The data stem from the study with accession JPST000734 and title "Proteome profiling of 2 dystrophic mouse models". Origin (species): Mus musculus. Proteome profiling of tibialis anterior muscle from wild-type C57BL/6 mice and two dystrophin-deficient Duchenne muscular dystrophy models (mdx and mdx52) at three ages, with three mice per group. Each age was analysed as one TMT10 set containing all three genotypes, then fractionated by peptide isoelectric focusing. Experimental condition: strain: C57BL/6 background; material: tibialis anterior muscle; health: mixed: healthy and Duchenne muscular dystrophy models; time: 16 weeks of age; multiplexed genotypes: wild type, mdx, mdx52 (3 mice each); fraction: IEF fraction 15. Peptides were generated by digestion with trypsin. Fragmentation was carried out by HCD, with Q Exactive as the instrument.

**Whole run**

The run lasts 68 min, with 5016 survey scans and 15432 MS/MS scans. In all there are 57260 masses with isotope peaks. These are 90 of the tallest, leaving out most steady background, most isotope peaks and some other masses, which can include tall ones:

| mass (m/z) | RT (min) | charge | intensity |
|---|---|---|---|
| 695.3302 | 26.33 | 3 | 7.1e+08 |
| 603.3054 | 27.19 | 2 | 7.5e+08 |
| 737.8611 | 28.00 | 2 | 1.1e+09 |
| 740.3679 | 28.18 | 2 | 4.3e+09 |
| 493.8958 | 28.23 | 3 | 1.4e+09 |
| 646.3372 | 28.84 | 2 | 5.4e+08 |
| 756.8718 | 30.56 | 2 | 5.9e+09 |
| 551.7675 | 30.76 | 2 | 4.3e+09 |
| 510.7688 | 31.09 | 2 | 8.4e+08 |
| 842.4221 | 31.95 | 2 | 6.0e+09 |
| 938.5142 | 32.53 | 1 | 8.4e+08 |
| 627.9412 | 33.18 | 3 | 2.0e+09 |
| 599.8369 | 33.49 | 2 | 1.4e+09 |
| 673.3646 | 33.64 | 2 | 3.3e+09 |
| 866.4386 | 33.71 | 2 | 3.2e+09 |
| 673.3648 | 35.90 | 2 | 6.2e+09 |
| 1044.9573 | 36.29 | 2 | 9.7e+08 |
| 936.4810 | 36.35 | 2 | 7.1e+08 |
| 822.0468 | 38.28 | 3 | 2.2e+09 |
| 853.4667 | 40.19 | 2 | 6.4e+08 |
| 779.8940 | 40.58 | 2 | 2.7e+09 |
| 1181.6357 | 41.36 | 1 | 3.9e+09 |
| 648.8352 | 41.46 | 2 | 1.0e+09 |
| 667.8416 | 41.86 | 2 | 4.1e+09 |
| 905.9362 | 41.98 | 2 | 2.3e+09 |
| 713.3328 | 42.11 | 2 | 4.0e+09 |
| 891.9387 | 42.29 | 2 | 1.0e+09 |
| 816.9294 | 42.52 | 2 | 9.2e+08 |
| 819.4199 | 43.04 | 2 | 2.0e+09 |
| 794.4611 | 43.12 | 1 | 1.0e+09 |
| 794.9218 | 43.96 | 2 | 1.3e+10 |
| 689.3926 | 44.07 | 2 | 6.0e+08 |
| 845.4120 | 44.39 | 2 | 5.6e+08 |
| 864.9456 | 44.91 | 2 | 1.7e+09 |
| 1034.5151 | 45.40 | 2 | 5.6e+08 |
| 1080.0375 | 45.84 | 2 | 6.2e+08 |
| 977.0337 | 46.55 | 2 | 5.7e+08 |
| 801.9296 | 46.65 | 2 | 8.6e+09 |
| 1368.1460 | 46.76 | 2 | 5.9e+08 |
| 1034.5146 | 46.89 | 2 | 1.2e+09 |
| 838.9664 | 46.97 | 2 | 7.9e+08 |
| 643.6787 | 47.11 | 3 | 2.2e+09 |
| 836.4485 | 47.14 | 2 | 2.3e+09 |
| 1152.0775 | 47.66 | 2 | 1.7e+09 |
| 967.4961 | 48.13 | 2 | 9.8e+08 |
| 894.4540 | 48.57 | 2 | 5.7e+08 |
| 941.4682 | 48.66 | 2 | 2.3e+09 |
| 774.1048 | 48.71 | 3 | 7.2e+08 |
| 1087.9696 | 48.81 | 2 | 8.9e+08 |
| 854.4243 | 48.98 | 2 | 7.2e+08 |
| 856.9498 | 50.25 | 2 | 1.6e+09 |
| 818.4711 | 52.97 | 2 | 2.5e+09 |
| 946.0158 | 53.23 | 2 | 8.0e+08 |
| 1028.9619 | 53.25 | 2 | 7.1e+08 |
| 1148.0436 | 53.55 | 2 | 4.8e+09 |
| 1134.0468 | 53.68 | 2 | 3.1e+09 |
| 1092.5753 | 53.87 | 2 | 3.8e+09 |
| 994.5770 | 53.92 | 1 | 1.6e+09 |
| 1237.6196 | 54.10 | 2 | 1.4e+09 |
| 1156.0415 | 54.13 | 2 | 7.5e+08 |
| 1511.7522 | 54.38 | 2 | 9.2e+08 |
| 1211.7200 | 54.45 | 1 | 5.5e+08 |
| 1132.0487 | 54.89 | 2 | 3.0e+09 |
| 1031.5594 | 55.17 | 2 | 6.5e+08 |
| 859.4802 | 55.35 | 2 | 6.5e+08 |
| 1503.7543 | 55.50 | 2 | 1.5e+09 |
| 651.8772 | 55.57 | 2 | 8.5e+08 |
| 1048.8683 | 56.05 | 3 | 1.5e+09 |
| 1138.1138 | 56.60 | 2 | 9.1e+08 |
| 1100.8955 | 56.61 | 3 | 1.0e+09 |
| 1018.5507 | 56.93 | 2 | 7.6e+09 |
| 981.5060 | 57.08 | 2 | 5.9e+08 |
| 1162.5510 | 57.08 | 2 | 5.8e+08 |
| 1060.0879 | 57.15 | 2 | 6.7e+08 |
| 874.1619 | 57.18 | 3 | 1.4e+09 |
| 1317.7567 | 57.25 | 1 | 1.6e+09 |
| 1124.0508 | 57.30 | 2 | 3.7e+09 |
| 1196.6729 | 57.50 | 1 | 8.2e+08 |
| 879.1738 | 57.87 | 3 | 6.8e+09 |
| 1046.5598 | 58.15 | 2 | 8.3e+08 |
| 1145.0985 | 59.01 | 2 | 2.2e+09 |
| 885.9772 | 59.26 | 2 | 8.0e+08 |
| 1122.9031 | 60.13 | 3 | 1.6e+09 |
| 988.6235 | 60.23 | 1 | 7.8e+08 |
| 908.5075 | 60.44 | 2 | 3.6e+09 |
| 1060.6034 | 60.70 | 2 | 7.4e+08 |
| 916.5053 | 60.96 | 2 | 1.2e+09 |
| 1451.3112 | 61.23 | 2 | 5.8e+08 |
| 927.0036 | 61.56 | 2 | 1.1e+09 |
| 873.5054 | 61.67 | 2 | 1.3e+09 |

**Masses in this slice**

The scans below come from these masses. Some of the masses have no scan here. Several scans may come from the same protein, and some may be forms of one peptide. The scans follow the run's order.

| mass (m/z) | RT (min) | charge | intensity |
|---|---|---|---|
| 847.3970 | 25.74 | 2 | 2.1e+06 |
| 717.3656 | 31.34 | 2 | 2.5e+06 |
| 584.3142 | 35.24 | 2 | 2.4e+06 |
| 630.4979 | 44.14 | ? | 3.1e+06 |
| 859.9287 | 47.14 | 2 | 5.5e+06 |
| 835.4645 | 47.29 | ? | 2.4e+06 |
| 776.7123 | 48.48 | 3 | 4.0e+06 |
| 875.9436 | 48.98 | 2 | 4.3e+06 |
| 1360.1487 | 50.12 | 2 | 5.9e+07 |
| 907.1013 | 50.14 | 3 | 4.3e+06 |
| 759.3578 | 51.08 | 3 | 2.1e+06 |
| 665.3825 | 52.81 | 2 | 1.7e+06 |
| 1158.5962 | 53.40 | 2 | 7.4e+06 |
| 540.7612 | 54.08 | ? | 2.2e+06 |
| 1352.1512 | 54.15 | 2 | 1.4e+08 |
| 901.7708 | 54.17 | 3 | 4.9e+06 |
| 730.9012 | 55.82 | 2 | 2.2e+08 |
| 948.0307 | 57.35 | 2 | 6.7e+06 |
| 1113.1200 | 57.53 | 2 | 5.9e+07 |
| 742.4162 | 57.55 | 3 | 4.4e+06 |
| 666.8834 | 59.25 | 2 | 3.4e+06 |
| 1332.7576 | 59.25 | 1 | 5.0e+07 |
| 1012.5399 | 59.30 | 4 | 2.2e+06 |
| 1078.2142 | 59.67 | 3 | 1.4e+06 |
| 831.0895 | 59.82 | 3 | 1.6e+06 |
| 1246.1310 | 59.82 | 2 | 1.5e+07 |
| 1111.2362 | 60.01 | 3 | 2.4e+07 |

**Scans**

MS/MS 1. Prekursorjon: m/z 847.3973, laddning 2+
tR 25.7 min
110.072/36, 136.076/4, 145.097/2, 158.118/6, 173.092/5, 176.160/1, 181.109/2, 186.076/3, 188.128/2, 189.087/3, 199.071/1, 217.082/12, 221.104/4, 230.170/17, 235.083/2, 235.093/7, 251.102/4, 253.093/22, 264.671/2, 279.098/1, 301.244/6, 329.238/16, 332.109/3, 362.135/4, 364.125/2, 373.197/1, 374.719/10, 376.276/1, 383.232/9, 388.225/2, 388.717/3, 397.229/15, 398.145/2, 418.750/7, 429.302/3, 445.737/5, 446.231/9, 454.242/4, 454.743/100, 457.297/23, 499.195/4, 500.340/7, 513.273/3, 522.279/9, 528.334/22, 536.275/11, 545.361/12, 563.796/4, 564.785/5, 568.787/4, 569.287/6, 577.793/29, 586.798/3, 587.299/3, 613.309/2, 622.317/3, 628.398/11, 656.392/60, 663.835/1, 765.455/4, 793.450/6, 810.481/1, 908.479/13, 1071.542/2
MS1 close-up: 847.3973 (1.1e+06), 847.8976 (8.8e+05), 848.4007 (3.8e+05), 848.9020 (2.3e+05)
Ions assigned:
  110.072 immonium H
  136.076 immonium Y
  145.097 internal TA-CO
  173.092 internal TA
  217.082 y2-H2O
  230.170 whole tag
  235.093 y2
  251.102 internal DY-CO
  253.093 internal HD
  279.098 internal DY
  301.244 a1
  329.238 b1
  332.109 y3-H2O
  429.302 a2
  445.737 b6-H2O++
  446.231 b6-NH3++
  454.743 b6++
  457.297 b2
  500.340 a3
  528.334 b3
  536.275 b7++
  577.793 b8-H2O++
  586.798 b8++
  587.299 b8++ isotope
  613.309 b9-H2O++
  622.317 b9++
  628.398 a4
  656.392 b4
  663.835 b10-H2O++
  765.455 a5
  793.450 b5
  908.479 b6
  1071.542 b7
Ranking:
* [+229.1629]-VQAQHDYTATDTD - 0.99
Protein: Myc box-dependent-interacting protein 1 (Bin1, O08539)

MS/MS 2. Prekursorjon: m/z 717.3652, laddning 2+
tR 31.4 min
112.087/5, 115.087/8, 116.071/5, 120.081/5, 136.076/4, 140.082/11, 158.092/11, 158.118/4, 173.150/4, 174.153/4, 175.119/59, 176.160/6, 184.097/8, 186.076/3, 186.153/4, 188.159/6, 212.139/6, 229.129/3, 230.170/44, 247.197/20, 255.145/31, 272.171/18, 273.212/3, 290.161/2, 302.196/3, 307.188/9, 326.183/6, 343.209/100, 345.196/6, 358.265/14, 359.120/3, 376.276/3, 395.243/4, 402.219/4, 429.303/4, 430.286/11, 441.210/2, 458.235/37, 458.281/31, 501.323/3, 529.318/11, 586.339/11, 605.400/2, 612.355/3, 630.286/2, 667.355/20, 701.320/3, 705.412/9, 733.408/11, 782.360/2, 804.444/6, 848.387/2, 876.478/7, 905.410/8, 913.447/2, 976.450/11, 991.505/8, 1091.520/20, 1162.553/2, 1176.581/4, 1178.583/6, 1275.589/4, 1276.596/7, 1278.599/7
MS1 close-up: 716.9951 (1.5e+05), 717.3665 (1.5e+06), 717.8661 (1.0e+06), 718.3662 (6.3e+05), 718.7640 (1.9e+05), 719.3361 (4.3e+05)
Ions assigned:
  112.087 immonium R-NH3
  120.081 immonium F
  158.092 y1-NH3
  175.119 y1
  230.170 whole tag
  255.145 y2-NH3
  272.171 y2
  326.183 y3-NH3
  343.209 y3
  359.120 internal AGDD
  430.286 a1
  441.210 y4-NH3
  458.235 y4
  458.281 b1
  501.323 a2
  529.318 b2
  586.339 b3
  630.286 y6
  701.320 y7
  705.412 a4
  733.408 b4
  804.444 b5
  848.387 y8
  905.410 y9
  976.450 y10
  1091.520 b8
  1162.553 b9
Ranking:
* [+229.1629]-K[+100.0160]AGFAGDDAPR - 0.90
Protein: Actin, alpha skeletal muscle (Acta1, P68134) (or a close relative)

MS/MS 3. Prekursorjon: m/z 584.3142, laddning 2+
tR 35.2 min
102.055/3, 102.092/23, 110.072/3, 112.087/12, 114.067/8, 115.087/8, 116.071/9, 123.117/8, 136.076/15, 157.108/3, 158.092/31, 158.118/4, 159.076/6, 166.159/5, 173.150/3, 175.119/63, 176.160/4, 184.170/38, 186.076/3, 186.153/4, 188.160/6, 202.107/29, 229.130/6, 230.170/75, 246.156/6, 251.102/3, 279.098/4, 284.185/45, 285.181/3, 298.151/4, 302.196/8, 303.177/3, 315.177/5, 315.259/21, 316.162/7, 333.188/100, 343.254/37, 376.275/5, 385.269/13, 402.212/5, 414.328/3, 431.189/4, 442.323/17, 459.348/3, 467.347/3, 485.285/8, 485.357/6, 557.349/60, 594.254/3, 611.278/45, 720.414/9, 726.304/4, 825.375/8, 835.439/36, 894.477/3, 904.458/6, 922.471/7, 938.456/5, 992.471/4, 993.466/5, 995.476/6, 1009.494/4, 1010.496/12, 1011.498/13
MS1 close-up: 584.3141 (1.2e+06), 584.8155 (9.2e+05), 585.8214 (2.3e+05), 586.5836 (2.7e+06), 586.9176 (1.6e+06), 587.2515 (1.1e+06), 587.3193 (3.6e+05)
Ions assigned:
  112.087 immonium R-NH3
  136.076 immonium Y
  157.108 y1-H2O
  158.092 y1-NH3
  159.076 internal SA
  175.119 y1
  229.130 y2-NH3
  230.170 whole tag
  246.156 y2
  251.102 internal DY-CO
  279.098 internal DY
  315.177 y3-H2O
  315.259 a1
  316.162 y3-NH3
  333.188 y3
  343.254 b1
  414.328 a2
  431.189 y4-NH3
  442.323 b2
  557.349 b3
  594.254 y5-NH3
  611.278 y5
  720.414 b4
  726.304 y6
  825.375 y7
  835.439 b5
  894.477 a6
  904.458 b6-H2O
  922.471 b6
Ranking:
* [+229.1629]-LVDYDSAR - 0.99
Protein: Myc box-dependent-interacting protein 1 (Bin1, O08539) (or a close relative)

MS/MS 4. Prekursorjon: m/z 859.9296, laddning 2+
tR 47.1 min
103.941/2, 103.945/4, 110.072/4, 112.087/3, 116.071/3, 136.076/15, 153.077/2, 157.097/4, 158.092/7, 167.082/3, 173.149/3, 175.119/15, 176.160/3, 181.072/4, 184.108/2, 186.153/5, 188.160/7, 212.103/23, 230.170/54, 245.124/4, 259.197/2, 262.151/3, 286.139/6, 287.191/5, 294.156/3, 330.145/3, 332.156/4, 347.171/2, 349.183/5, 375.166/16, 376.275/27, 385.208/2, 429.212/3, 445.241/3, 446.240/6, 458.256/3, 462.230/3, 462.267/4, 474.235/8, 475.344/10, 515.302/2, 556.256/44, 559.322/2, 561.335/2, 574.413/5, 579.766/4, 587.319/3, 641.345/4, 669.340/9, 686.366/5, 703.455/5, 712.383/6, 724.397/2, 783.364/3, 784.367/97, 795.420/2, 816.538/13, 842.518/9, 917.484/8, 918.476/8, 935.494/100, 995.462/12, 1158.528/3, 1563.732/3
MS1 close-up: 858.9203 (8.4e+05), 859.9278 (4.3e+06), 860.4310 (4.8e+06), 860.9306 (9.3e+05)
Ions assigned:
  112.087 immonium R-NH3
  136.076 immonium Y
  158.092 y1-NH3
  175.119 y1
  184.108 internal PN-CO
  212.103 internal PN
  230.170 whole tag
  245.124 y2-NH3
  259.197 a1
  262.151 y2
  287.191 b1
  332.156 y3-NH3
  349.183 y3
  375.166 internal PNY
  445.241 y4-NH3
  462.267 y4
  474.235 internal PNYV
  556.256 b4
  561.335 y5
  587.319 internal PNYVL
  641.345 a5
  669.340 b5
  724.397 y6
  784.367 b6
  917.484 y8-H2O
  918.476 y8-NH3
  935.494 y8
  995.462 b8
  1158.528 b9
Ranking:
* [+229.1629]-GGDD[-18.0106]LDPNYVLSSR - 0.45
* [+229.1629]-GGD[-18.0106]DLDPNYVLSSR - 0.45
Same sequence; the site is what is uncertain.
Protein: Creatine kinase M-type (Ckm, P07310) (or a close relative)

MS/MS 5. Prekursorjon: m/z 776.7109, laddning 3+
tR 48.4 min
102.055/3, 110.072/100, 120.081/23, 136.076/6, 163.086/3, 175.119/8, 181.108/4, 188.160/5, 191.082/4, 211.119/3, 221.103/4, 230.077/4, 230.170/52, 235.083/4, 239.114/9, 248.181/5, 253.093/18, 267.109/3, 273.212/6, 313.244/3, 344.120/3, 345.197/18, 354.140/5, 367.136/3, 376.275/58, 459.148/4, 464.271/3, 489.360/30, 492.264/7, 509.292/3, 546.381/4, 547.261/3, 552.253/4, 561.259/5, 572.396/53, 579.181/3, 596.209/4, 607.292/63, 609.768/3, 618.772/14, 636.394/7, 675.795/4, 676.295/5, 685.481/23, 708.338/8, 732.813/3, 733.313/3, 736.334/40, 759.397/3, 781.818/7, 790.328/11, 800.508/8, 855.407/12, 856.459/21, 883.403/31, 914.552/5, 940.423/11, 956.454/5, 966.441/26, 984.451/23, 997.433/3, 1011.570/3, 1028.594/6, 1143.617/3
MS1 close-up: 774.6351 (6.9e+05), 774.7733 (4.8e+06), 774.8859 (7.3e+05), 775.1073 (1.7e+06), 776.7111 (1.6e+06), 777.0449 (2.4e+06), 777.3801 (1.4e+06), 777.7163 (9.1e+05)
Ions assigned:
  102.055 immonium E
  110.072 immonium H
  120.081 immonium F
  211.119 internal TH-CO
  221.103 internal TH-H2O
  230.077 internal DN
  230.170 whole tag
  239.114 internal TH
  253.093 internal HD
  344.120 internal DNN
  345.197 b1
  354.140 internal THD
  367.136 internal HDN
  376.275 y1
  459.148 internal DNND
  464.271 a2
  489.360 y2
  492.264 b2
  552.253 b7-H2O++
  561.259 b7++
  572.396 y3-CH4SO
  607.292 b3
  609.768 b8-H2O++
  618.772 b8++
  636.394 y3
  675.795 b9++
  676.295 b9++ isotope
  685.481 y4-CH4SO
  708.338 a4
  732.813 b10++
  733.313 b10++ isotope
  736.334 b4
  781.818 b11-NH3++
  790.328 b11++
  800.508 y5-CH4SO
  855.407 a5
  883.403 b5
  914.552 y6-CH4SO
  956.454 a6
  966.441 b6-H2O
  984.451 b6
  1028.594 y7-CH4SO
  1143.617 y8-CH4SO
Ranking:
* [+229.1629]-DFDEFTHDNNDIM[+15.9949]LK[+229.1629] - 0.99
Protein: RIKEN cDNA 2700097O09 gene (2700097O09Rik, Q6PGK3)

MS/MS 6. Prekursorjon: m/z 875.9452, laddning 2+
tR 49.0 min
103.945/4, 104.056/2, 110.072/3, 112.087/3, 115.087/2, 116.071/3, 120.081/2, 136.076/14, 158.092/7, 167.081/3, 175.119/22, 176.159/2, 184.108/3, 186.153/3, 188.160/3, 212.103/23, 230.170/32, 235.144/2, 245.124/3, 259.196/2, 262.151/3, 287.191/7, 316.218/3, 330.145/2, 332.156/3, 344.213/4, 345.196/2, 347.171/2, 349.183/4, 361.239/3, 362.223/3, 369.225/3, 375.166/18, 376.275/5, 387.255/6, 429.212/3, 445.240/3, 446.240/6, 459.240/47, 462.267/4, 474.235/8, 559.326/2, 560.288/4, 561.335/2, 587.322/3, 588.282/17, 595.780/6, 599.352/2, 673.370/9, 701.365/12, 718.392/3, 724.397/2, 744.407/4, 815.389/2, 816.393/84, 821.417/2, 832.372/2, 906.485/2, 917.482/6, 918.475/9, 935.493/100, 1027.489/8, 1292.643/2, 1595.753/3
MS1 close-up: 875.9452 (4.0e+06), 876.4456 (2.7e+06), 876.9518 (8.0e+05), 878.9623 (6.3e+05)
Ions assigned: nothing assigned
Ranking: unknown

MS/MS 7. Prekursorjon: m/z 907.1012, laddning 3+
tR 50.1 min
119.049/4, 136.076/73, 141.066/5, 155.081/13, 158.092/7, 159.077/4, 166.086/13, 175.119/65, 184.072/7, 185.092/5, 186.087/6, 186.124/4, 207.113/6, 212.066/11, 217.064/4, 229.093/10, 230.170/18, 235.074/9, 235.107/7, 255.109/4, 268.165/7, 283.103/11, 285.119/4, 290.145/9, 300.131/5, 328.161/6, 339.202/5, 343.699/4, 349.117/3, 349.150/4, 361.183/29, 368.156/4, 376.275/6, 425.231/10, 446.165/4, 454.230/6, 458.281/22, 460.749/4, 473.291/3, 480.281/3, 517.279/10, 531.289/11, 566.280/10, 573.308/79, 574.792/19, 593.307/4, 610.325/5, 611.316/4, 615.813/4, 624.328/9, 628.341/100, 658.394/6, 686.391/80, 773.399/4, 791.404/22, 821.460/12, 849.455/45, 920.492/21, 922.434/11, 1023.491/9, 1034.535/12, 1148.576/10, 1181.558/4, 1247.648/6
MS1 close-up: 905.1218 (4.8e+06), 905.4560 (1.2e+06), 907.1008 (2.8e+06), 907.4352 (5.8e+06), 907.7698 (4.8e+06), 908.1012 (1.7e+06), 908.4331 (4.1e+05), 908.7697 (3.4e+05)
Ions assigned:
  136.076 immonium Y
  141.066 internal GT-H2O
  155.081 internal PG
  158.092 y1-NH3
  159.077 internal GT
  175.119 y1
  186.087 internal AN
  207.113 internal YA-CO
  217.064 internal M[+15.9949]S-H2O
  229.093 internal NN
  230.170 whole tag
  235.074 internal M[+15.9949]S
  235.107 internal YA
  268.165 internal PGI
  290.145 y2
  300.131 internal ANN
  328.161 internal NNV
  339.202 internal PGIA
  343.699 b3++
  349.117 internal M[+15.9949]SGG
  349.150 internal YAN
  361.183 y3
  425.231 b4++
  454.230 internal PGIAD
  458.281 b1
  460.749 b5++
  531.289 y5
  566.280 b7-NH3++
  573.308 b2
  574.792 b7++
  610.325 y6-H2O
  611.316 y6-NH3
  615.813 b8-NH3++
  624.328 b8++
  628.341 y6
  658.394 a3
  686.391 b3
  773.399 y7-H2O
  791.404 y7
  821.460 a4
  849.455 b4
  920.492 b5
  1023.491 y9
  1034.535 b6
  1148.576 b7
  1181.558 y11
  1247.648 b8
Ranking:
* [+229.1629]-K[+100.0160]DLYANNVM[+15.9949]SGGTTMYPGIADR - 0.90
Protein: Actin, alpha skeletal muscle (Acta1, P68134)

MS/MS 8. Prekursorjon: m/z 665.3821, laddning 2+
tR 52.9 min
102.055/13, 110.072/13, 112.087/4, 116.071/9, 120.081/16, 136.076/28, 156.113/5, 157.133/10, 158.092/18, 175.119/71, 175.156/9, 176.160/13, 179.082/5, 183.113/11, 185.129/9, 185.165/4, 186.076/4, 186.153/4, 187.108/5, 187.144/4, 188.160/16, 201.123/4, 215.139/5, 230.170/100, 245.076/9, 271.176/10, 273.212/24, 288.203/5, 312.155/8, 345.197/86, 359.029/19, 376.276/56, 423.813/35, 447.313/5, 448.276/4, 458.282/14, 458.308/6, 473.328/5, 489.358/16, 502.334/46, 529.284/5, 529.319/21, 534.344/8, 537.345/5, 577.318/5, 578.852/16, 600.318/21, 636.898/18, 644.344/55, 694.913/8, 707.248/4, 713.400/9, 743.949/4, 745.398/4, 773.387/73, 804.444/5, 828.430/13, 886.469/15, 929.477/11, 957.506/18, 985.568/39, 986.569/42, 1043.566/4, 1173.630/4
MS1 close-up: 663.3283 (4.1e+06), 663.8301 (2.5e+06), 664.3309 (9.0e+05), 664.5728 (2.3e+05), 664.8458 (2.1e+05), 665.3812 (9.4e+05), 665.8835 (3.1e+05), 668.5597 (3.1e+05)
Ions assigned:
  112.087 immonium R-NH3
  158.092 y1-NH3
  175.119 y1
  230.170 whole tag
  271.176 y2-NH3
  288.203 y2
  345.197 b1
  502.334 y4
  529.284 b3
  600.318 b4
  713.400 b5
  828.430 b6
  929.477 b7
  985.568 y9
  986.569 y9 isotope
Ranking:
* [+229.1629]-DPSAIDTLLR - 0.99
Protein: Interferon-induced protein with tetratricopeptide repeats 2 (Ifit2, Q64112)

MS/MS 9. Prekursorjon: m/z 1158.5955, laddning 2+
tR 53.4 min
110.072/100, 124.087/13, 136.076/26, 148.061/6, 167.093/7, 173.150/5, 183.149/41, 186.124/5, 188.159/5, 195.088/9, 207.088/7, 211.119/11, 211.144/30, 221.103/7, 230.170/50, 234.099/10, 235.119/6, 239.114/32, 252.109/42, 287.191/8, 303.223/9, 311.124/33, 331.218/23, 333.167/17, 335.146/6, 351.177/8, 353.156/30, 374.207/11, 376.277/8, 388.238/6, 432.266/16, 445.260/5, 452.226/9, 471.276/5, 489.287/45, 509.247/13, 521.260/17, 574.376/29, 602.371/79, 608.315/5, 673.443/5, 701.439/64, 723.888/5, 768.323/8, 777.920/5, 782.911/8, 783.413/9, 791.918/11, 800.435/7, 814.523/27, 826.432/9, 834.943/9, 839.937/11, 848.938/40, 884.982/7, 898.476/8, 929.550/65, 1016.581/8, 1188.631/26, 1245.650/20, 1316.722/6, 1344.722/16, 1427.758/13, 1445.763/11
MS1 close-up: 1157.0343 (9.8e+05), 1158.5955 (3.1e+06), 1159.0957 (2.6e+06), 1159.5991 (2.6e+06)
Ions assigned:
  110.072 immonium H
  136.076 immonium Y
  148.061 y1
  183.149 internal PI-CO
  211.119 internal TH-CO
  211.144 internal PI
  221.103 internal TH-H2O
  230.170 whole tag
  239.114 internal TH
  252.109 internal HN
  303.223 a1
  311.124 y2
  331.218 b1
  335.146 internal THN-H2O
  351.177 internal HNV
  353.156 internal THN
  374.207 internal PIY
  432.266 b2
  452.226 internal VTHN
  471.276 b3-H2O
  489.287 b3
  521.260 y4
  574.376 a4
  602.371 b4
  673.443 a5
  701.439 b5
  782.911 b14-H2O++
  783.413 b14-H2O++ isotope
  791.918 b14++
  814.523 b6
  839.937 b15-H2O++
  848.938 b15++
  898.476 b16++
  929.550 b7
  1016.581 b8
  1188.631 b10
  1245.650 b11
  1316.722 a12
  1344.722 b12
  1427.758 b13-H2O
  1445.763 b13
Ranking:
* [+229.1629]-TTGIVLDSGDGVTHNVPIYE - 0.99
Protein: Actin, alpha skeletal muscle (Acta1, P68134) (or a close relative)

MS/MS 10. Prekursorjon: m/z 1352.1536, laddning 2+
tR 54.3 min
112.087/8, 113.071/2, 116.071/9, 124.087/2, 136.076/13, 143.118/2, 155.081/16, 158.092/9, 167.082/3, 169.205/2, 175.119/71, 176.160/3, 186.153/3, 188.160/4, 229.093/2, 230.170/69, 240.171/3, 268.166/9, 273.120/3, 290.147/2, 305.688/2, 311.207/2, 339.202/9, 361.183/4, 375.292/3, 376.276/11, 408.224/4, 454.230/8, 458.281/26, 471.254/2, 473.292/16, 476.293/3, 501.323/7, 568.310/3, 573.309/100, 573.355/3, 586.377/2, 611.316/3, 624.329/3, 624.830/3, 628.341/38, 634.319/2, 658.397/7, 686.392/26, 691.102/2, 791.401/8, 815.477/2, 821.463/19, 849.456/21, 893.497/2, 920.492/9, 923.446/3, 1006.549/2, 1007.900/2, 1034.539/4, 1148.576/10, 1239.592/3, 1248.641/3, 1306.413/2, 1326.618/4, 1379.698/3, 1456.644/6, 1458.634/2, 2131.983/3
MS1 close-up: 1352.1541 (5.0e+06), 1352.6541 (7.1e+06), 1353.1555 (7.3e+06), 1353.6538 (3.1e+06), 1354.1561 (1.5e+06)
Relative to scan 7, the neutral mass is about 15.99 Da lighter. The peaks in common include scan 7's b5, b6, b7, y1, y2, y3, y6 and y7.
Ions assigned:
  112.087 immonium R-NH3
  136.076 immonium Y
  155.081 internal PG
  158.092 y1-NH3
  175.119 y1
  229.093 internal NN
  230.170 whole tag
  268.166 internal PGI
  273.120 y2-NH3
  290.147 y2
  339.202 internal PGIA
  361.183 y3
  454.230 internal PGIAD
  458.281 b1
  573.309 b2
  611.316 y6-NH3
  628.341 y6
  658.397 a3
  686.392 b3
  791.401 y7
  821.463 a4
  849.456 b4
  920.492 b5
  1034.539 b6
  1148.576 b7
  1456.644 y14
Ranking:
* [+229.1629]-K[+100.0160]DLYANNVMSGGTTMYPGIADR - 0.90
Protein: Actin, alpha skeletal muscle (Acta1, P68134)

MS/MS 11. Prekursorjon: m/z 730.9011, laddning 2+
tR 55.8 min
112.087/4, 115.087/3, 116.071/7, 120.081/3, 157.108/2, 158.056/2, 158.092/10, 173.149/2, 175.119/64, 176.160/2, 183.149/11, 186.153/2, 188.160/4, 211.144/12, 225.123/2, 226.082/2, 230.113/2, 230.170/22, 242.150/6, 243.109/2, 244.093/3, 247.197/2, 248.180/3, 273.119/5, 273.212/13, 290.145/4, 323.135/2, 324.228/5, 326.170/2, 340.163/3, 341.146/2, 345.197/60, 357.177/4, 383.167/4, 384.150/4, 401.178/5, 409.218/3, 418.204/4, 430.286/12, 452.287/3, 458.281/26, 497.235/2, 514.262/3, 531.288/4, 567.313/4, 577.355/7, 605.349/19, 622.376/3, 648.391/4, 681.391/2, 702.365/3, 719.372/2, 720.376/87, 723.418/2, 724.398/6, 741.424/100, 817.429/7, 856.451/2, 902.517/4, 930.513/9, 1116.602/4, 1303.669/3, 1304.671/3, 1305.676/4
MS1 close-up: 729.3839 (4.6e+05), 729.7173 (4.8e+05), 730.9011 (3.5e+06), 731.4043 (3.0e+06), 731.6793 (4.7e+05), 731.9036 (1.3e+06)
Ions assigned:
  112.087 immonium R-NH3
  120.081 immonium F
  157.108 y1-H2O
  158.092 y1-NH3
  175.119 y1
  183.149 internal PI-CO
  211.144 internal PI
  230.170 whole tag
  242.150 internal IQ
  244.093 internal QD
  273.119 y2-NH3
  290.145 y2
  324.228 internal PII
  326.170 internal DPI
  345.197 b1
  357.177 internal IQD
  401.178 y3-NH3
  418.204 y3
  430.286 a2
  452.287 internal PIIQ
  458.281 b2
  514.262 y4-NH3
  531.288 y4
  567.313 internal PIIQD
  577.355 a3
  605.349 b3
  702.365 b4-H2O
  720.376 b4
  723.418 y6-H2O
  724.398 y6-NH3
  741.424 y6
  817.429 b5
  856.451 y7
  902.517 a6
  930.513 b6
  1116.602 y9
Ranking:
* [+229.1629]-DLFDPIIQDR - 0.99
Protein: Creatine kinase M-type (Ckm, P07310)

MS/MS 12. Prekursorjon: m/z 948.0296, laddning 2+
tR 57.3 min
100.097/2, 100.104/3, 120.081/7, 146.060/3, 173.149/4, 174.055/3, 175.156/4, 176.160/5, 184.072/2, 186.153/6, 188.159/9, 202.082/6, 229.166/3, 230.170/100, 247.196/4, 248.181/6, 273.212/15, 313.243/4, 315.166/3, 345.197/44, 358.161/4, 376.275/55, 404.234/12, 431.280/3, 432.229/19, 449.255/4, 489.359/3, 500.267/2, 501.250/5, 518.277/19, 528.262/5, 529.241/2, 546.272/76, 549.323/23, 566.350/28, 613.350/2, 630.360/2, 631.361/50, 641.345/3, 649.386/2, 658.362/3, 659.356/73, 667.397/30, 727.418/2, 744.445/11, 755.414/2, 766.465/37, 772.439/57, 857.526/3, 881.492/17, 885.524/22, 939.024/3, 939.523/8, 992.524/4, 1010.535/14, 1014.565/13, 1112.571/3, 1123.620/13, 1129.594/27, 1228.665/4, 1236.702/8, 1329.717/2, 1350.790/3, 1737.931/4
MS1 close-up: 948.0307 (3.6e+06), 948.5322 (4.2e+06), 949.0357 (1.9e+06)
Ions assigned:
  184.072 internal SN-H2O
  202.082 internal SN
  230.170 whole tag
  315.166 internal SNL
  345.197 b1
  358.161 internal LED
  376.275 y1
  404.234 a2
  432.229 b2
  518.277 a3
  528.262 b3-H2O
  529.241 b3-NH3
  546.272 b3
  549.323 y2-NH3
  566.350 y2
  631.361 a4
  641.345 b4-H2O
  649.386 y3-H2O
  659.356 b4
  667.397 y3
  744.445 a5
  755.414 b5-NH3
  766.465 y4
  772.439 b5
  857.526 a6
  881.492 y5
  885.524 b6
  939.024 prec-H2O++
  939.523 prec-NH3++
  992.524 y6-H2O
  1010.535 y6
  1014.565 b7
  1112.571 b8-NH3
  1123.620 y7
  1129.594 b8
  1228.665 b9
  1236.702 y8
  1329.717 b10
Ranking:
* [+229.1629]-DSNLLLEDVTW[+3.9949]K[+229.1629] - 0.90
Protein: Pyruvate dehydrogenase phosphatase regulatory subunit, mitochondrial (Pdpr, Q7TSQ8)

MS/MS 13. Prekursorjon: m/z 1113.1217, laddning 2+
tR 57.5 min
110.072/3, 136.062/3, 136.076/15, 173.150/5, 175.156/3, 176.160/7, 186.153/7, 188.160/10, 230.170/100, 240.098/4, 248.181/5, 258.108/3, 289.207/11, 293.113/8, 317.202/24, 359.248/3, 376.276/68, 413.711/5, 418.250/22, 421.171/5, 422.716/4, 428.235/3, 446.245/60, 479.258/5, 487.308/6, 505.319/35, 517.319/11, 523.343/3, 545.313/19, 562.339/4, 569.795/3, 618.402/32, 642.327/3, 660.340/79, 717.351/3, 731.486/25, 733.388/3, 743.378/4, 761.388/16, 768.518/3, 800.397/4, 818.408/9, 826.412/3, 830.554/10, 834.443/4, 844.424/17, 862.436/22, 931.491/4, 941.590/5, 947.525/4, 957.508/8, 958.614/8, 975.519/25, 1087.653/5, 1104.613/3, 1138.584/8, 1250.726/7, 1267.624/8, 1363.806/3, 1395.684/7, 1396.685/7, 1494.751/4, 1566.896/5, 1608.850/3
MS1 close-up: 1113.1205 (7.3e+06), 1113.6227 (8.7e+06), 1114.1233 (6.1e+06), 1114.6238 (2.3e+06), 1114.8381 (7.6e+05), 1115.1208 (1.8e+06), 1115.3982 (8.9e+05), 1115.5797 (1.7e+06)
Ions assigned:
  136.076 immonium Y
  230.170 whole tag
  240.098 internal EQ-H2O
  258.108 internal EQ
  289.207 a1
  293.113 internal YE
  317.202 b1
  359.248 y1-NH3
  376.276 y1
  418.250 a2
  421.171 internal YEQ
  428.235 b2-H2O
  446.245 b2
  487.308 y2-H2O
  505.319 y2
  517.319 a3
  545.313 b3
  618.402 y3
  642.327 b4-H2O
  660.340 b4
  731.486 y4
  733.388 a5
  743.378 b5-H2O
  761.388 b5
  830.554 y5
  834.443 a6
  844.424 b6-H2O
  862.436 b6
  941.590 y6-NH3
  947.525 a7
  957.508 b7-H2O
  958.614 y6
  975.519 b7
  1087.653 y7
  1104.613 prec-NH3++
  1138.584 b8
  1250.726 y8
  1267.624 b9
  1363.806 y9
  1395.684 b10
  1396.685 b10 isotope
  1494.751 b11
Ranking:
* [+229.1629]-SEVDTTLYEQVLLEK[+229.1629] - 0.99
Protein: Anoctamin-10 (Ano10, Q8BH79)

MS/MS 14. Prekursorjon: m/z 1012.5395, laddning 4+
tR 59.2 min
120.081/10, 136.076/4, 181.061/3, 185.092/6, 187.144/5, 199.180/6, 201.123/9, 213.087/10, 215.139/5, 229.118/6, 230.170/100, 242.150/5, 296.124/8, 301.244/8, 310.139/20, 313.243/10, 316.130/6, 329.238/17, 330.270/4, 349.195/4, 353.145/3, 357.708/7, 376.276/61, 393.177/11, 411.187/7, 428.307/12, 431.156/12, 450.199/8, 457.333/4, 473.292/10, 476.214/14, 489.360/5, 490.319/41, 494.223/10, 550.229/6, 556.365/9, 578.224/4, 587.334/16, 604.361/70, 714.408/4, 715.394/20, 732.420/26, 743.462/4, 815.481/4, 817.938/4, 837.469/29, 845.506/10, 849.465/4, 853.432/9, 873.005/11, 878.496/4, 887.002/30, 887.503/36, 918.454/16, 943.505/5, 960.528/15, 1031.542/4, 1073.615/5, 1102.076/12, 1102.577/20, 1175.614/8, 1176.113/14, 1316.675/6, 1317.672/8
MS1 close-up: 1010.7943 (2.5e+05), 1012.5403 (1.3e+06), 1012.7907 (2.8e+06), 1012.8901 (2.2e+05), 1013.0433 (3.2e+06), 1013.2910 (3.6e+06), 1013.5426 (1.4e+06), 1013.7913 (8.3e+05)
Ions assigned:
  120.081 immonium F
  185.092 internal PD-CO
  187.144 internal TL-CO
  201.123 internal DL-CO
  213.087 internal PD
  215.139 internal TL
  229.118 internal DL
  230.170 whole tag
  242.150 internal LQ
  301.244 a1
  310.139 internal PPD
  316.130 internal PW[+31.9898]
  329.238 b1
  376.276 y1
  411.187 internal PPDT
  428.307 b2
  431.156 internal PW[+31.9898]D
  457.333 internal K[+229.1629]V
  473.292 y2-NH3
  490.319 y2
  556.365 b3
  578.224 internal PW[+31.9898]DF
  587.334 y3-NH3
  604.361 y3
  714.408 y4-H2O
  715.394 y4-NH3
  732.420 y4
  837.469 b11++
  845.506 y5
  849.465 y13++
  878.496 b12-NH3++
  887.002 b12++
  887.503 b12++ isotope
  918.454 b6
  943.505 y6-NH3
  960.528 y6
  1031.542 b7
  1073.615 y7
  1102.076 b15++
  1102.577 b15++ isotope
  1175.614 b16++
  1176.113 b16++ isotope
  1316.675 b10
  1317.672 b10 isotope
Ranking:
* [+229.1629]-VVQC[+57.0215]SDLGLDK[+229.1629]VPW[+31.9898]DFPPDTTLLDLQNNK[+229.1629] - 0.85
Protein: Decorin (Dcn, P28654)

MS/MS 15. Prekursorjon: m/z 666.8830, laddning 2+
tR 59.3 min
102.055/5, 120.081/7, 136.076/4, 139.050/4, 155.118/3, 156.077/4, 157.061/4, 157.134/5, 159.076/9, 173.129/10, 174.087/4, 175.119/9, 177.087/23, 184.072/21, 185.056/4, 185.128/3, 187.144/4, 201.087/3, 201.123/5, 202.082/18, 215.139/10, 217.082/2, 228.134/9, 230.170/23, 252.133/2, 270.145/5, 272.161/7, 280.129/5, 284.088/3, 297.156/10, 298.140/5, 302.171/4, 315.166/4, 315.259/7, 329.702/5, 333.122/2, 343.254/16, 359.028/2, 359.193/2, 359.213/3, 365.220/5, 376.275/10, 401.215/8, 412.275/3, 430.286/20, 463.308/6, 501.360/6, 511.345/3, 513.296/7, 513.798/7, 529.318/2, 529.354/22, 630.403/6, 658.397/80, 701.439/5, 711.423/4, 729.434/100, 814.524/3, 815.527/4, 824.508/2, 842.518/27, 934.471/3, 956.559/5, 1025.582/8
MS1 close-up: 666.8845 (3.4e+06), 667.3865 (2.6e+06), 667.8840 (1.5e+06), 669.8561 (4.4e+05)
Ions assigned:
  102.055 immonium E
  157.134 internal AL-CO
  159.076 y2-H2O
  173.129 internal SL-CO
  174.087 internal NS-CO
  177.087 y2
  184.072 internal NS-H2O
  185.128 internal AL
  187.144 internal LT-CO
  201.087 internal EA
  201.123 internal SL
  202.082 internal NS
  215.139 internal LT
  228.134 internal LN
  230.170 whole tag
  272.161 y3-H2O
  297.156 internal LNS-H2O
  302.171 internal SLT
  315.166 internal LNS
  315.259 a1
  343.254 b1
  359.193 y4-H2O
  412.275 b2-H2O
  430.286 b2
  501.360 a3
  511.345 b3-H2O
  529.354 b3
  630.403 a4
  658.397 b4
  701.439 a5
  711.423 b5-H2O
  729.434 b5
  814.524 a6
  824.508 b6-H2O
  842.518 b6
  956.559 b7
  1025.582 b8-H2O
Ranking:
* [+229.1629]-LSVEALNSLTG - 0.99
Protein: Creatine kinase M-type (Ckm, P07310)

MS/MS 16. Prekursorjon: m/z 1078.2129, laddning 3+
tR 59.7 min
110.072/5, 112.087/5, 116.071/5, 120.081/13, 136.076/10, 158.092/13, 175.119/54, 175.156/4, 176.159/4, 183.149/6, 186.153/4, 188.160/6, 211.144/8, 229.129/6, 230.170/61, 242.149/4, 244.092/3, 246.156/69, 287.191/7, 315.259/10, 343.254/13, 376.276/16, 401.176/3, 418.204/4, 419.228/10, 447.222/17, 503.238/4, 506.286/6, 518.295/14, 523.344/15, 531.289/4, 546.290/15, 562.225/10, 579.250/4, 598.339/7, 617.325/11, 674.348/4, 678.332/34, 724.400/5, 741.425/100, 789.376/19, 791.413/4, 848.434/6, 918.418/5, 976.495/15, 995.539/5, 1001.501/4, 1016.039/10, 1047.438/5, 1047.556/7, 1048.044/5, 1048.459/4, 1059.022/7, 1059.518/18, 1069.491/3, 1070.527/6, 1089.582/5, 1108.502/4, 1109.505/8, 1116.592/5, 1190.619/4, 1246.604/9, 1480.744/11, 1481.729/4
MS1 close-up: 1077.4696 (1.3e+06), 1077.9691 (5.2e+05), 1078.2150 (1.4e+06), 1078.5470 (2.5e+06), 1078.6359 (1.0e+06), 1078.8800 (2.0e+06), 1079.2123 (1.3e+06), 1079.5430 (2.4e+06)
Compared with scan 11, this peptide measures about 1771.83 Da heavier. Recurring here: scan 11's y1, y3, y4 and y6.
Ions assigned:
  112.087 immonium R-NH3
  120.081 immonium F
  136.076 immonium Y
  158.092 y1-NH3
  175.119 y1
  183.149 internal PI-CO
  211.144 internal PI
  230.170 whole tag
  242.149 internal IQ
  244.092 internal QD
  287.191 b1
  401.176 y3-NH3
  418.204 y3
  419.228 a2
  447.222 b2
  518.295 a3
  531.289 y4
  546.290 b3
  617.325 b4
  674.348 b5
  724.400 y6-NH3
  741.425 y6
  789.376 b6
  918.418 b7
  1001.501 b14++
  1059.022 b15++
  1059.518 b15++ isotope
  1246.604 b18++
Ranking:
* [+229.1629]-GC[+57.0215]VAGDEESYTVFK[+229.1629]DLFDPIIQDR - 0.99
Protein: Creatine kinase M-type (Ckm, P07310)

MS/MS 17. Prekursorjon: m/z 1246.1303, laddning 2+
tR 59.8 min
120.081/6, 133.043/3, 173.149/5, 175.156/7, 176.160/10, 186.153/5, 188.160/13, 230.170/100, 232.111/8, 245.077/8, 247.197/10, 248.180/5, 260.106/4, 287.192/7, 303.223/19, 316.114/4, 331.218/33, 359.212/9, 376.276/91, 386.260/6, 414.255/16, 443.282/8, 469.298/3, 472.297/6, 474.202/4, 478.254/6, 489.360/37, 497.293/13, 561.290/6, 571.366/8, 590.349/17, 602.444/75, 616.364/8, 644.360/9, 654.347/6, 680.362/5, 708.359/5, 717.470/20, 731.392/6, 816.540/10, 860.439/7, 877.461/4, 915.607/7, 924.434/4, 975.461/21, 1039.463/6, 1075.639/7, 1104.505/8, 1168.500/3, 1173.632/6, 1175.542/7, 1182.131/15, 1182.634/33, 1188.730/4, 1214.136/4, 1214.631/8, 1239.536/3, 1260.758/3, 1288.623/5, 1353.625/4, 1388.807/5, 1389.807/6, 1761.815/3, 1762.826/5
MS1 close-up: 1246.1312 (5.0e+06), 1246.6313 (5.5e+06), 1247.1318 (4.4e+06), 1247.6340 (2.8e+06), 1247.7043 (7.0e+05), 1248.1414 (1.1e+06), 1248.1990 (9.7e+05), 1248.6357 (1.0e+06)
Ions assigned:
  120.081 immonium F
  133.043 immonium C(cam)
  230.170 whole tag
  232.111 internal C[+57.0215]V-CO
  245.077 internal ED
  260.106 internal C[+57.0215]V
  303.223 a1
  316.114 internal DEA
  331.218 b1
  376.276 y1
  414.255 b2-CH4SO
  474.202 internal EALC[+57.0215]
  478.254 b2
  489.360 y2
  561.290 b3-CH4SO
  602.444 y3
  708.359 b4-CH4SO
  717.470 y4
  816.540 y5
  915.607 y6
  924.434 b6-CH4SO
  1039.463 b7-CH4SO
  1075.639 y7
  1168.500 b8-CH4SO
  1188.730 y8
  1214.136 prec-CH4SO++
  1214.631 prec-CH4SO++ isotope
  1239.536 b9-CH4SO
  1388.807 y10
  1389.807 y10 isotope
Ranking:
* [+229.1629]-TM[+15.9949]M[+15.9949]FSEDEALC[+57.0215]VVDLLK[+229.1629] - 0.99
Protein: Kinectin (Ktn1, Q61595)

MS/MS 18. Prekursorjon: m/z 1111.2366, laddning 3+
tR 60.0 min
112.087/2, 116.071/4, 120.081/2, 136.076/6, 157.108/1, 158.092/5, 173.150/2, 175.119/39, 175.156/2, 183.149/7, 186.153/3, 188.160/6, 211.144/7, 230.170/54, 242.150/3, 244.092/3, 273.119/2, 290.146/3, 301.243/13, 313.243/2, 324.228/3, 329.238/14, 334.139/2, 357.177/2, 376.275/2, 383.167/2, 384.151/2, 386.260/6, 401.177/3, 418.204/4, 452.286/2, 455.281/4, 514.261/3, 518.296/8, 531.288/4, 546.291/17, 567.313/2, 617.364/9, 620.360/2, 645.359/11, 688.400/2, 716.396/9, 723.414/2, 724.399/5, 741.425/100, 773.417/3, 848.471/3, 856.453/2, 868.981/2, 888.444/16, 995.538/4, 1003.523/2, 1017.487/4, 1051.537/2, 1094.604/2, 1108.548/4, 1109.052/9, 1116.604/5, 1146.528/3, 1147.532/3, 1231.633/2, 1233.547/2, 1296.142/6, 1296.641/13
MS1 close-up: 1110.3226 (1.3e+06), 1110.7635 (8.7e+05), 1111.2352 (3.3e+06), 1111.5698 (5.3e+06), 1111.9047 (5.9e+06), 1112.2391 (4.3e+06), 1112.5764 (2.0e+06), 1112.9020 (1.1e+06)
Compared with scan 16, the neutral mass is about 99.07 Da heavier. The peaks in common include scan 16's y1, y3, y4 and y6. Shifted by that mass: scan 16's b1 to 386.260 (b2 here), b2 to 546.291 (b3 here), b3 to 645.359 (b4 here), b4 to 716.396 (b5 here), b5 to 773.417 (b6 here).
Ions assigned:
  112.087 immonium R-NH3
  120.081 immonium F
  136.076 immonium Y
  157.108 y1-H2O
  158.092 y1-NH3
  175.119 y1
  183.149 internal PI-CO
  211.144 internal PI
  230.170 whole tag
  242.150 internal IQ
  244.092 internal QD
  273.119 y2-NH3
  290.146 y2
  301.243 a1
  324.228 internal PII
  329.238 b1
  357.177 internal IQD
  386.260 b2
  401.177 y3-NH3
  418.204 y3
  452.286 internal PIIQ
  514.261 y4-NH3
  518.296 a3
  531.288 y4
  546.291 b3
  567.313 internal PIIQD
  617.364 a4
  620.360 internal FK[+229.1629]D
  645.359 b4
  688.400 a5
  716.396 b5
  723.414 y6-H2O
  724.399 y6-NH3
  741.425 y6
  773.417 b6
  856.453 y7
  888.444 b7
  1003.523 y8
  1017.487 b8
  1108.548 b16++
  1109.052 b16++ isotope
  1116.604 y9
  1146.528 b9
  1147.532 b9 isotope
  1231.633 y10
  1296.142 b19++
  1296.641 b19++ isotope
Ranking:
* [+229.1629]-VGC[+57.0215]VAGDEESYTVFK[+229.1629]DLFDPIIQDR - 0.99
Protein: Creatine kinase M-type (Ckm, P07310)

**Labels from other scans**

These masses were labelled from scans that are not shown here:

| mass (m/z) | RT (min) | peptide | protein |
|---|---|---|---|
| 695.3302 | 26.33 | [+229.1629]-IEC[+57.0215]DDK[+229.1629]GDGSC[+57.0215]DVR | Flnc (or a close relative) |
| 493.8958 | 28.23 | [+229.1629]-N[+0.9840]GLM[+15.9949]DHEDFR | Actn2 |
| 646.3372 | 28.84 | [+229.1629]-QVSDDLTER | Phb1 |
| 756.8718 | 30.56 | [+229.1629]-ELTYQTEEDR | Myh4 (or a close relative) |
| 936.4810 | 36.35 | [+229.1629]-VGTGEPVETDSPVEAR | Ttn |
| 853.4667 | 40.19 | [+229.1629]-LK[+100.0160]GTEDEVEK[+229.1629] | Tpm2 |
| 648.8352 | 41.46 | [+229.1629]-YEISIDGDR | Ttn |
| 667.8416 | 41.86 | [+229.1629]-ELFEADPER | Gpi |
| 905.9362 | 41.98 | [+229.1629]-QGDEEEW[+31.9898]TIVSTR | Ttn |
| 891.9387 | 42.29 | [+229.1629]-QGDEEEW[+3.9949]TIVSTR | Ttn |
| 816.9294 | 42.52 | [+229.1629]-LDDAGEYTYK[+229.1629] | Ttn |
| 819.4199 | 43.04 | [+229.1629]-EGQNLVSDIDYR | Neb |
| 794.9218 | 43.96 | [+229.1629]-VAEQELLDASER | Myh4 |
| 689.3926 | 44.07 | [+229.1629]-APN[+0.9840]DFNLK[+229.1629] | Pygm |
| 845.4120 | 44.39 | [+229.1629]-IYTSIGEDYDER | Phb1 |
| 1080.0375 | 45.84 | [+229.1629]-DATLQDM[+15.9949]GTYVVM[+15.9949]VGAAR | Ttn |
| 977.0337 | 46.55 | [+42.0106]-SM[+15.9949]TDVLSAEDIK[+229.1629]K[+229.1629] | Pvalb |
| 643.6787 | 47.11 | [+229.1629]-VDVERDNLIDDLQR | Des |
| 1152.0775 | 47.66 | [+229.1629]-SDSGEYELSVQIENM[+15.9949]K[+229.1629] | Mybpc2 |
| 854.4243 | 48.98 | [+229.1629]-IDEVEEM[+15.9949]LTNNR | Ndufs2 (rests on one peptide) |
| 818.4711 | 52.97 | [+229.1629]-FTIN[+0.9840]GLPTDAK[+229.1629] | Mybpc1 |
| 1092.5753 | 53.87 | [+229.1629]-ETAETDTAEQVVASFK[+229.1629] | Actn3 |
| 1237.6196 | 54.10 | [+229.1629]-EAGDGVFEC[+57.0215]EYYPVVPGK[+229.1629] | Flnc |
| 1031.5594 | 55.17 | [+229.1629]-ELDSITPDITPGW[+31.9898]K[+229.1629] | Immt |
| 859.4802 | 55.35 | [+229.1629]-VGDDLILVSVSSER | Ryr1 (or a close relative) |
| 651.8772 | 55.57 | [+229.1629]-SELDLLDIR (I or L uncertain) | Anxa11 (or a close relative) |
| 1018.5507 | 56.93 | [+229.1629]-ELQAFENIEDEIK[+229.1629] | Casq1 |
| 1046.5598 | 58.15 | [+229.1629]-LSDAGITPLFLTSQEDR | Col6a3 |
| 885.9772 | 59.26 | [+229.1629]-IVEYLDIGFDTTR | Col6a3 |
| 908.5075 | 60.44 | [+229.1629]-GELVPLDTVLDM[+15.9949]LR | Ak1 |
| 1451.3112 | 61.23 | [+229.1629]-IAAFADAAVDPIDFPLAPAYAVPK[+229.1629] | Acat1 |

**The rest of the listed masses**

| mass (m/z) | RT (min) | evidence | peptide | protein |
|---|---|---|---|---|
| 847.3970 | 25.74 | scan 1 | [+229.1629]-VQAQHDYTATDTD | Bin1 |
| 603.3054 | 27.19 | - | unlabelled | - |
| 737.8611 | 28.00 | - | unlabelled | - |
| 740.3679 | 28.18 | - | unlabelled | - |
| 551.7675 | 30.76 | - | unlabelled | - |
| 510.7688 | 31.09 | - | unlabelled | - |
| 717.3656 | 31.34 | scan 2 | [+229.1629]-K[+100.0160]AGFAGDDAPR | Acta1 (or a close relative) |
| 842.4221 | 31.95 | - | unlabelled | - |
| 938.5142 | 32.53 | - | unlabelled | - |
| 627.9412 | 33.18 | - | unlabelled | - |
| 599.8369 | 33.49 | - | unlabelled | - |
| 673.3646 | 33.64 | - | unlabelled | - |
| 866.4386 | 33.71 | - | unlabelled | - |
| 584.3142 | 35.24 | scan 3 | [+229.1629]-LVDYDSAR | Bin1 (or a close relative) |
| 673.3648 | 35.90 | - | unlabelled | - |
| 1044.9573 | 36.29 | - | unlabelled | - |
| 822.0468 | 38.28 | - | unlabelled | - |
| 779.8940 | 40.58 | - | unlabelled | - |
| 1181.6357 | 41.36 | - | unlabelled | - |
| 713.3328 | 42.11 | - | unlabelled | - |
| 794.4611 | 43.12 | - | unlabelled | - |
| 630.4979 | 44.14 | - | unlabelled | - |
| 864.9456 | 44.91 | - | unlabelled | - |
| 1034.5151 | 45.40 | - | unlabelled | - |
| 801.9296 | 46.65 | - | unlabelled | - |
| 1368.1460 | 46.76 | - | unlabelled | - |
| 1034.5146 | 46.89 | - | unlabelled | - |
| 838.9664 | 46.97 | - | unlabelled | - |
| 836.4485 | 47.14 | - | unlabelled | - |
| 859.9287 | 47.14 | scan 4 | [+229.1629]-GGDD[-18.0106]LDPNYVLSSR (site uncertain) | Ckm (or a close relative) |
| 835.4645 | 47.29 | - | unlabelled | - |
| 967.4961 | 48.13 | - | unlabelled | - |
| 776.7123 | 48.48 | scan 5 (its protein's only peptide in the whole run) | [+229.1629]-DFDEFTHDNNDIM[+15.9949]LK[+229.1629] | RIKEN cDNA 2700097O09 gene (Q6PGK3) (rests on one peptide) |
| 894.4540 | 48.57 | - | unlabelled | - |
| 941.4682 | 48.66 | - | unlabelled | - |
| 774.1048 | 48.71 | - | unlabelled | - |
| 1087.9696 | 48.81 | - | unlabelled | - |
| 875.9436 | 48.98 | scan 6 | unlabelled | - |
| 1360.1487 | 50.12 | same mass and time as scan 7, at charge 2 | [+229.1629]-K[+100.0160]DLYANNVM[+15.9949]SGGTTMYPGIADR | Acta1 |
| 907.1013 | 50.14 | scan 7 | [+229.1629]-K[+100.0160]DLYANNVM[+15.9949]SGGTTMYPGIADR | Acta1 |
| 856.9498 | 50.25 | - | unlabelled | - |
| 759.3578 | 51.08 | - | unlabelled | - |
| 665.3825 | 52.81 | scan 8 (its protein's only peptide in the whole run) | [+229.1629]-DPSAIDTLLR | Ifit2 (rests on one peptide) |
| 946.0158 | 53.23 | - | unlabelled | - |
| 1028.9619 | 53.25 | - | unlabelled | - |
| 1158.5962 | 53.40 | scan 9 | [+229.1629]-TTGIVLDSGDGVTHNVPIYE | Acta1 (or a close relative) |
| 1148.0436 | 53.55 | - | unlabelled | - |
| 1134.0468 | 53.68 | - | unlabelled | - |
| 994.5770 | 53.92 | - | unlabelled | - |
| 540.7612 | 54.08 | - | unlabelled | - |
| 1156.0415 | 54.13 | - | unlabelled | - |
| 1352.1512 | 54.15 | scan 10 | [+229.1629]-K[+100.0160]DLYANNVMSGGTTMYPGIADR | Acta1 |
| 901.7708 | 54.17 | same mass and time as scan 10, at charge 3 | [+229.1629]-K[+100.0160]DLYANNVMSGGTTMYPGIADR | Acta1 |
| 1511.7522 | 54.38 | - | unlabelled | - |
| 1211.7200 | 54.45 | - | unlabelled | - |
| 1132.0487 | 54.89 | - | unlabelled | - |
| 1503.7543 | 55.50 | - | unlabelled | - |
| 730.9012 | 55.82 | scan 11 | [+229.1629]-DLFDPIIQDR | Ckm |
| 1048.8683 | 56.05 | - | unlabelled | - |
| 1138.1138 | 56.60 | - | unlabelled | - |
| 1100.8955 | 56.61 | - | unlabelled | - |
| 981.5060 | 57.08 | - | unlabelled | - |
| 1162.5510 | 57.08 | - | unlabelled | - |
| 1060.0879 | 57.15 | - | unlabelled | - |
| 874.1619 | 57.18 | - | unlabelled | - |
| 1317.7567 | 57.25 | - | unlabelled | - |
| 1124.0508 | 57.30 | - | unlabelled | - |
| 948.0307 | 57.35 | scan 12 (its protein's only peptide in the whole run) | [+229.1629]-DSNLLLEDVTW[+3.9949]K[+229.1629] | Pdpr (rests on one peptide) |
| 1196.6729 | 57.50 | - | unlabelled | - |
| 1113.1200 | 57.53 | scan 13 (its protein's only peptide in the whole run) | [+229.1629]-SEVDTTLYEQVLLEK[+229.1629] | Ano10 (rests on one peptide) |
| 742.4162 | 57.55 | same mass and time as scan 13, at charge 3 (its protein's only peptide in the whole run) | [+229.1629]-SEVDTTLYEQVLLEK[+229.1629] | Ano10 (rests on one peptide) |
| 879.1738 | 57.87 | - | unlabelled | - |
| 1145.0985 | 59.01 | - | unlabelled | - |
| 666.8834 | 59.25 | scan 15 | [+229.1629]-LSVEALNSLTG | Ckm |
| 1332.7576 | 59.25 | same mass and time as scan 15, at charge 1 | [+229.1629]-LSVEALNSLTG | Ckm |
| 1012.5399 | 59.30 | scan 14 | [+229.1629]-VVQC[+57.0215]SDLGLDK[+229.1629]VPW[+31.9898]DFPPDTTLLDLQNNK[+229.1629] | Dcn |
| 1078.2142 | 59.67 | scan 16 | [+229.1629]-GC[+57.0215]VAGDEESYTVFK[+229.1629]DLFDPIIQDR | Ckm |
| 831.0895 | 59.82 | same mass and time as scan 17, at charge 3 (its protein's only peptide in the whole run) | [+229.1629]-TM[+15.9949]M[+15.9949]FSEDEALC[+57.0215]VVDLLK[+229.1629] | Ktn1 (rests on one peptide) |
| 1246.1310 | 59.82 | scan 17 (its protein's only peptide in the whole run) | [+229.1629]-TM[+15.9949]M[+15.9949]FSEDEALC[+57.0215]VVDLLK[+229.1629] | Ktn1 (rests on one peptide) |
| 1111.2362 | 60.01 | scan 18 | [+229.1629]-VGC[+57.0215]VAGDEESYTVFK[+229.1629]DLFDPIIQDR | Ckm |
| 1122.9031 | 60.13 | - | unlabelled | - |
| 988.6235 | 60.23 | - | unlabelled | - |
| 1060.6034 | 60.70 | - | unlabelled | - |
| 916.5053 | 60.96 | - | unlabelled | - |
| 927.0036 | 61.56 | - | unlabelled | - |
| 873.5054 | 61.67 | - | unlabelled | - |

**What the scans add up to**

- Scans 1 and 3: 2 peptides of Myc box-dependent-interacting protein 1 (Bin1, O08539). These scans cover residues 147-154 and 520-532 of its 588 residues. 1 of the peptides could also come from a close relative.
- Scans 2, 7, 9 and 10: 3 peptides of Actin, alpha skeletal muscle (Acta1, P68134). These scans cover residues 20-30, 150-169 and 293-314 of its 377 residues. 2 of the peptides could also come from a close relative.
- Scans 4, 11, 15, 16 and 18: 5 peptides of Creatine kinase M-type (Ckm, P07310). These scans cover residues 72-96, 117-130 and 157-167 of its 381 residues. 1 of the peptides could also come from a close relative.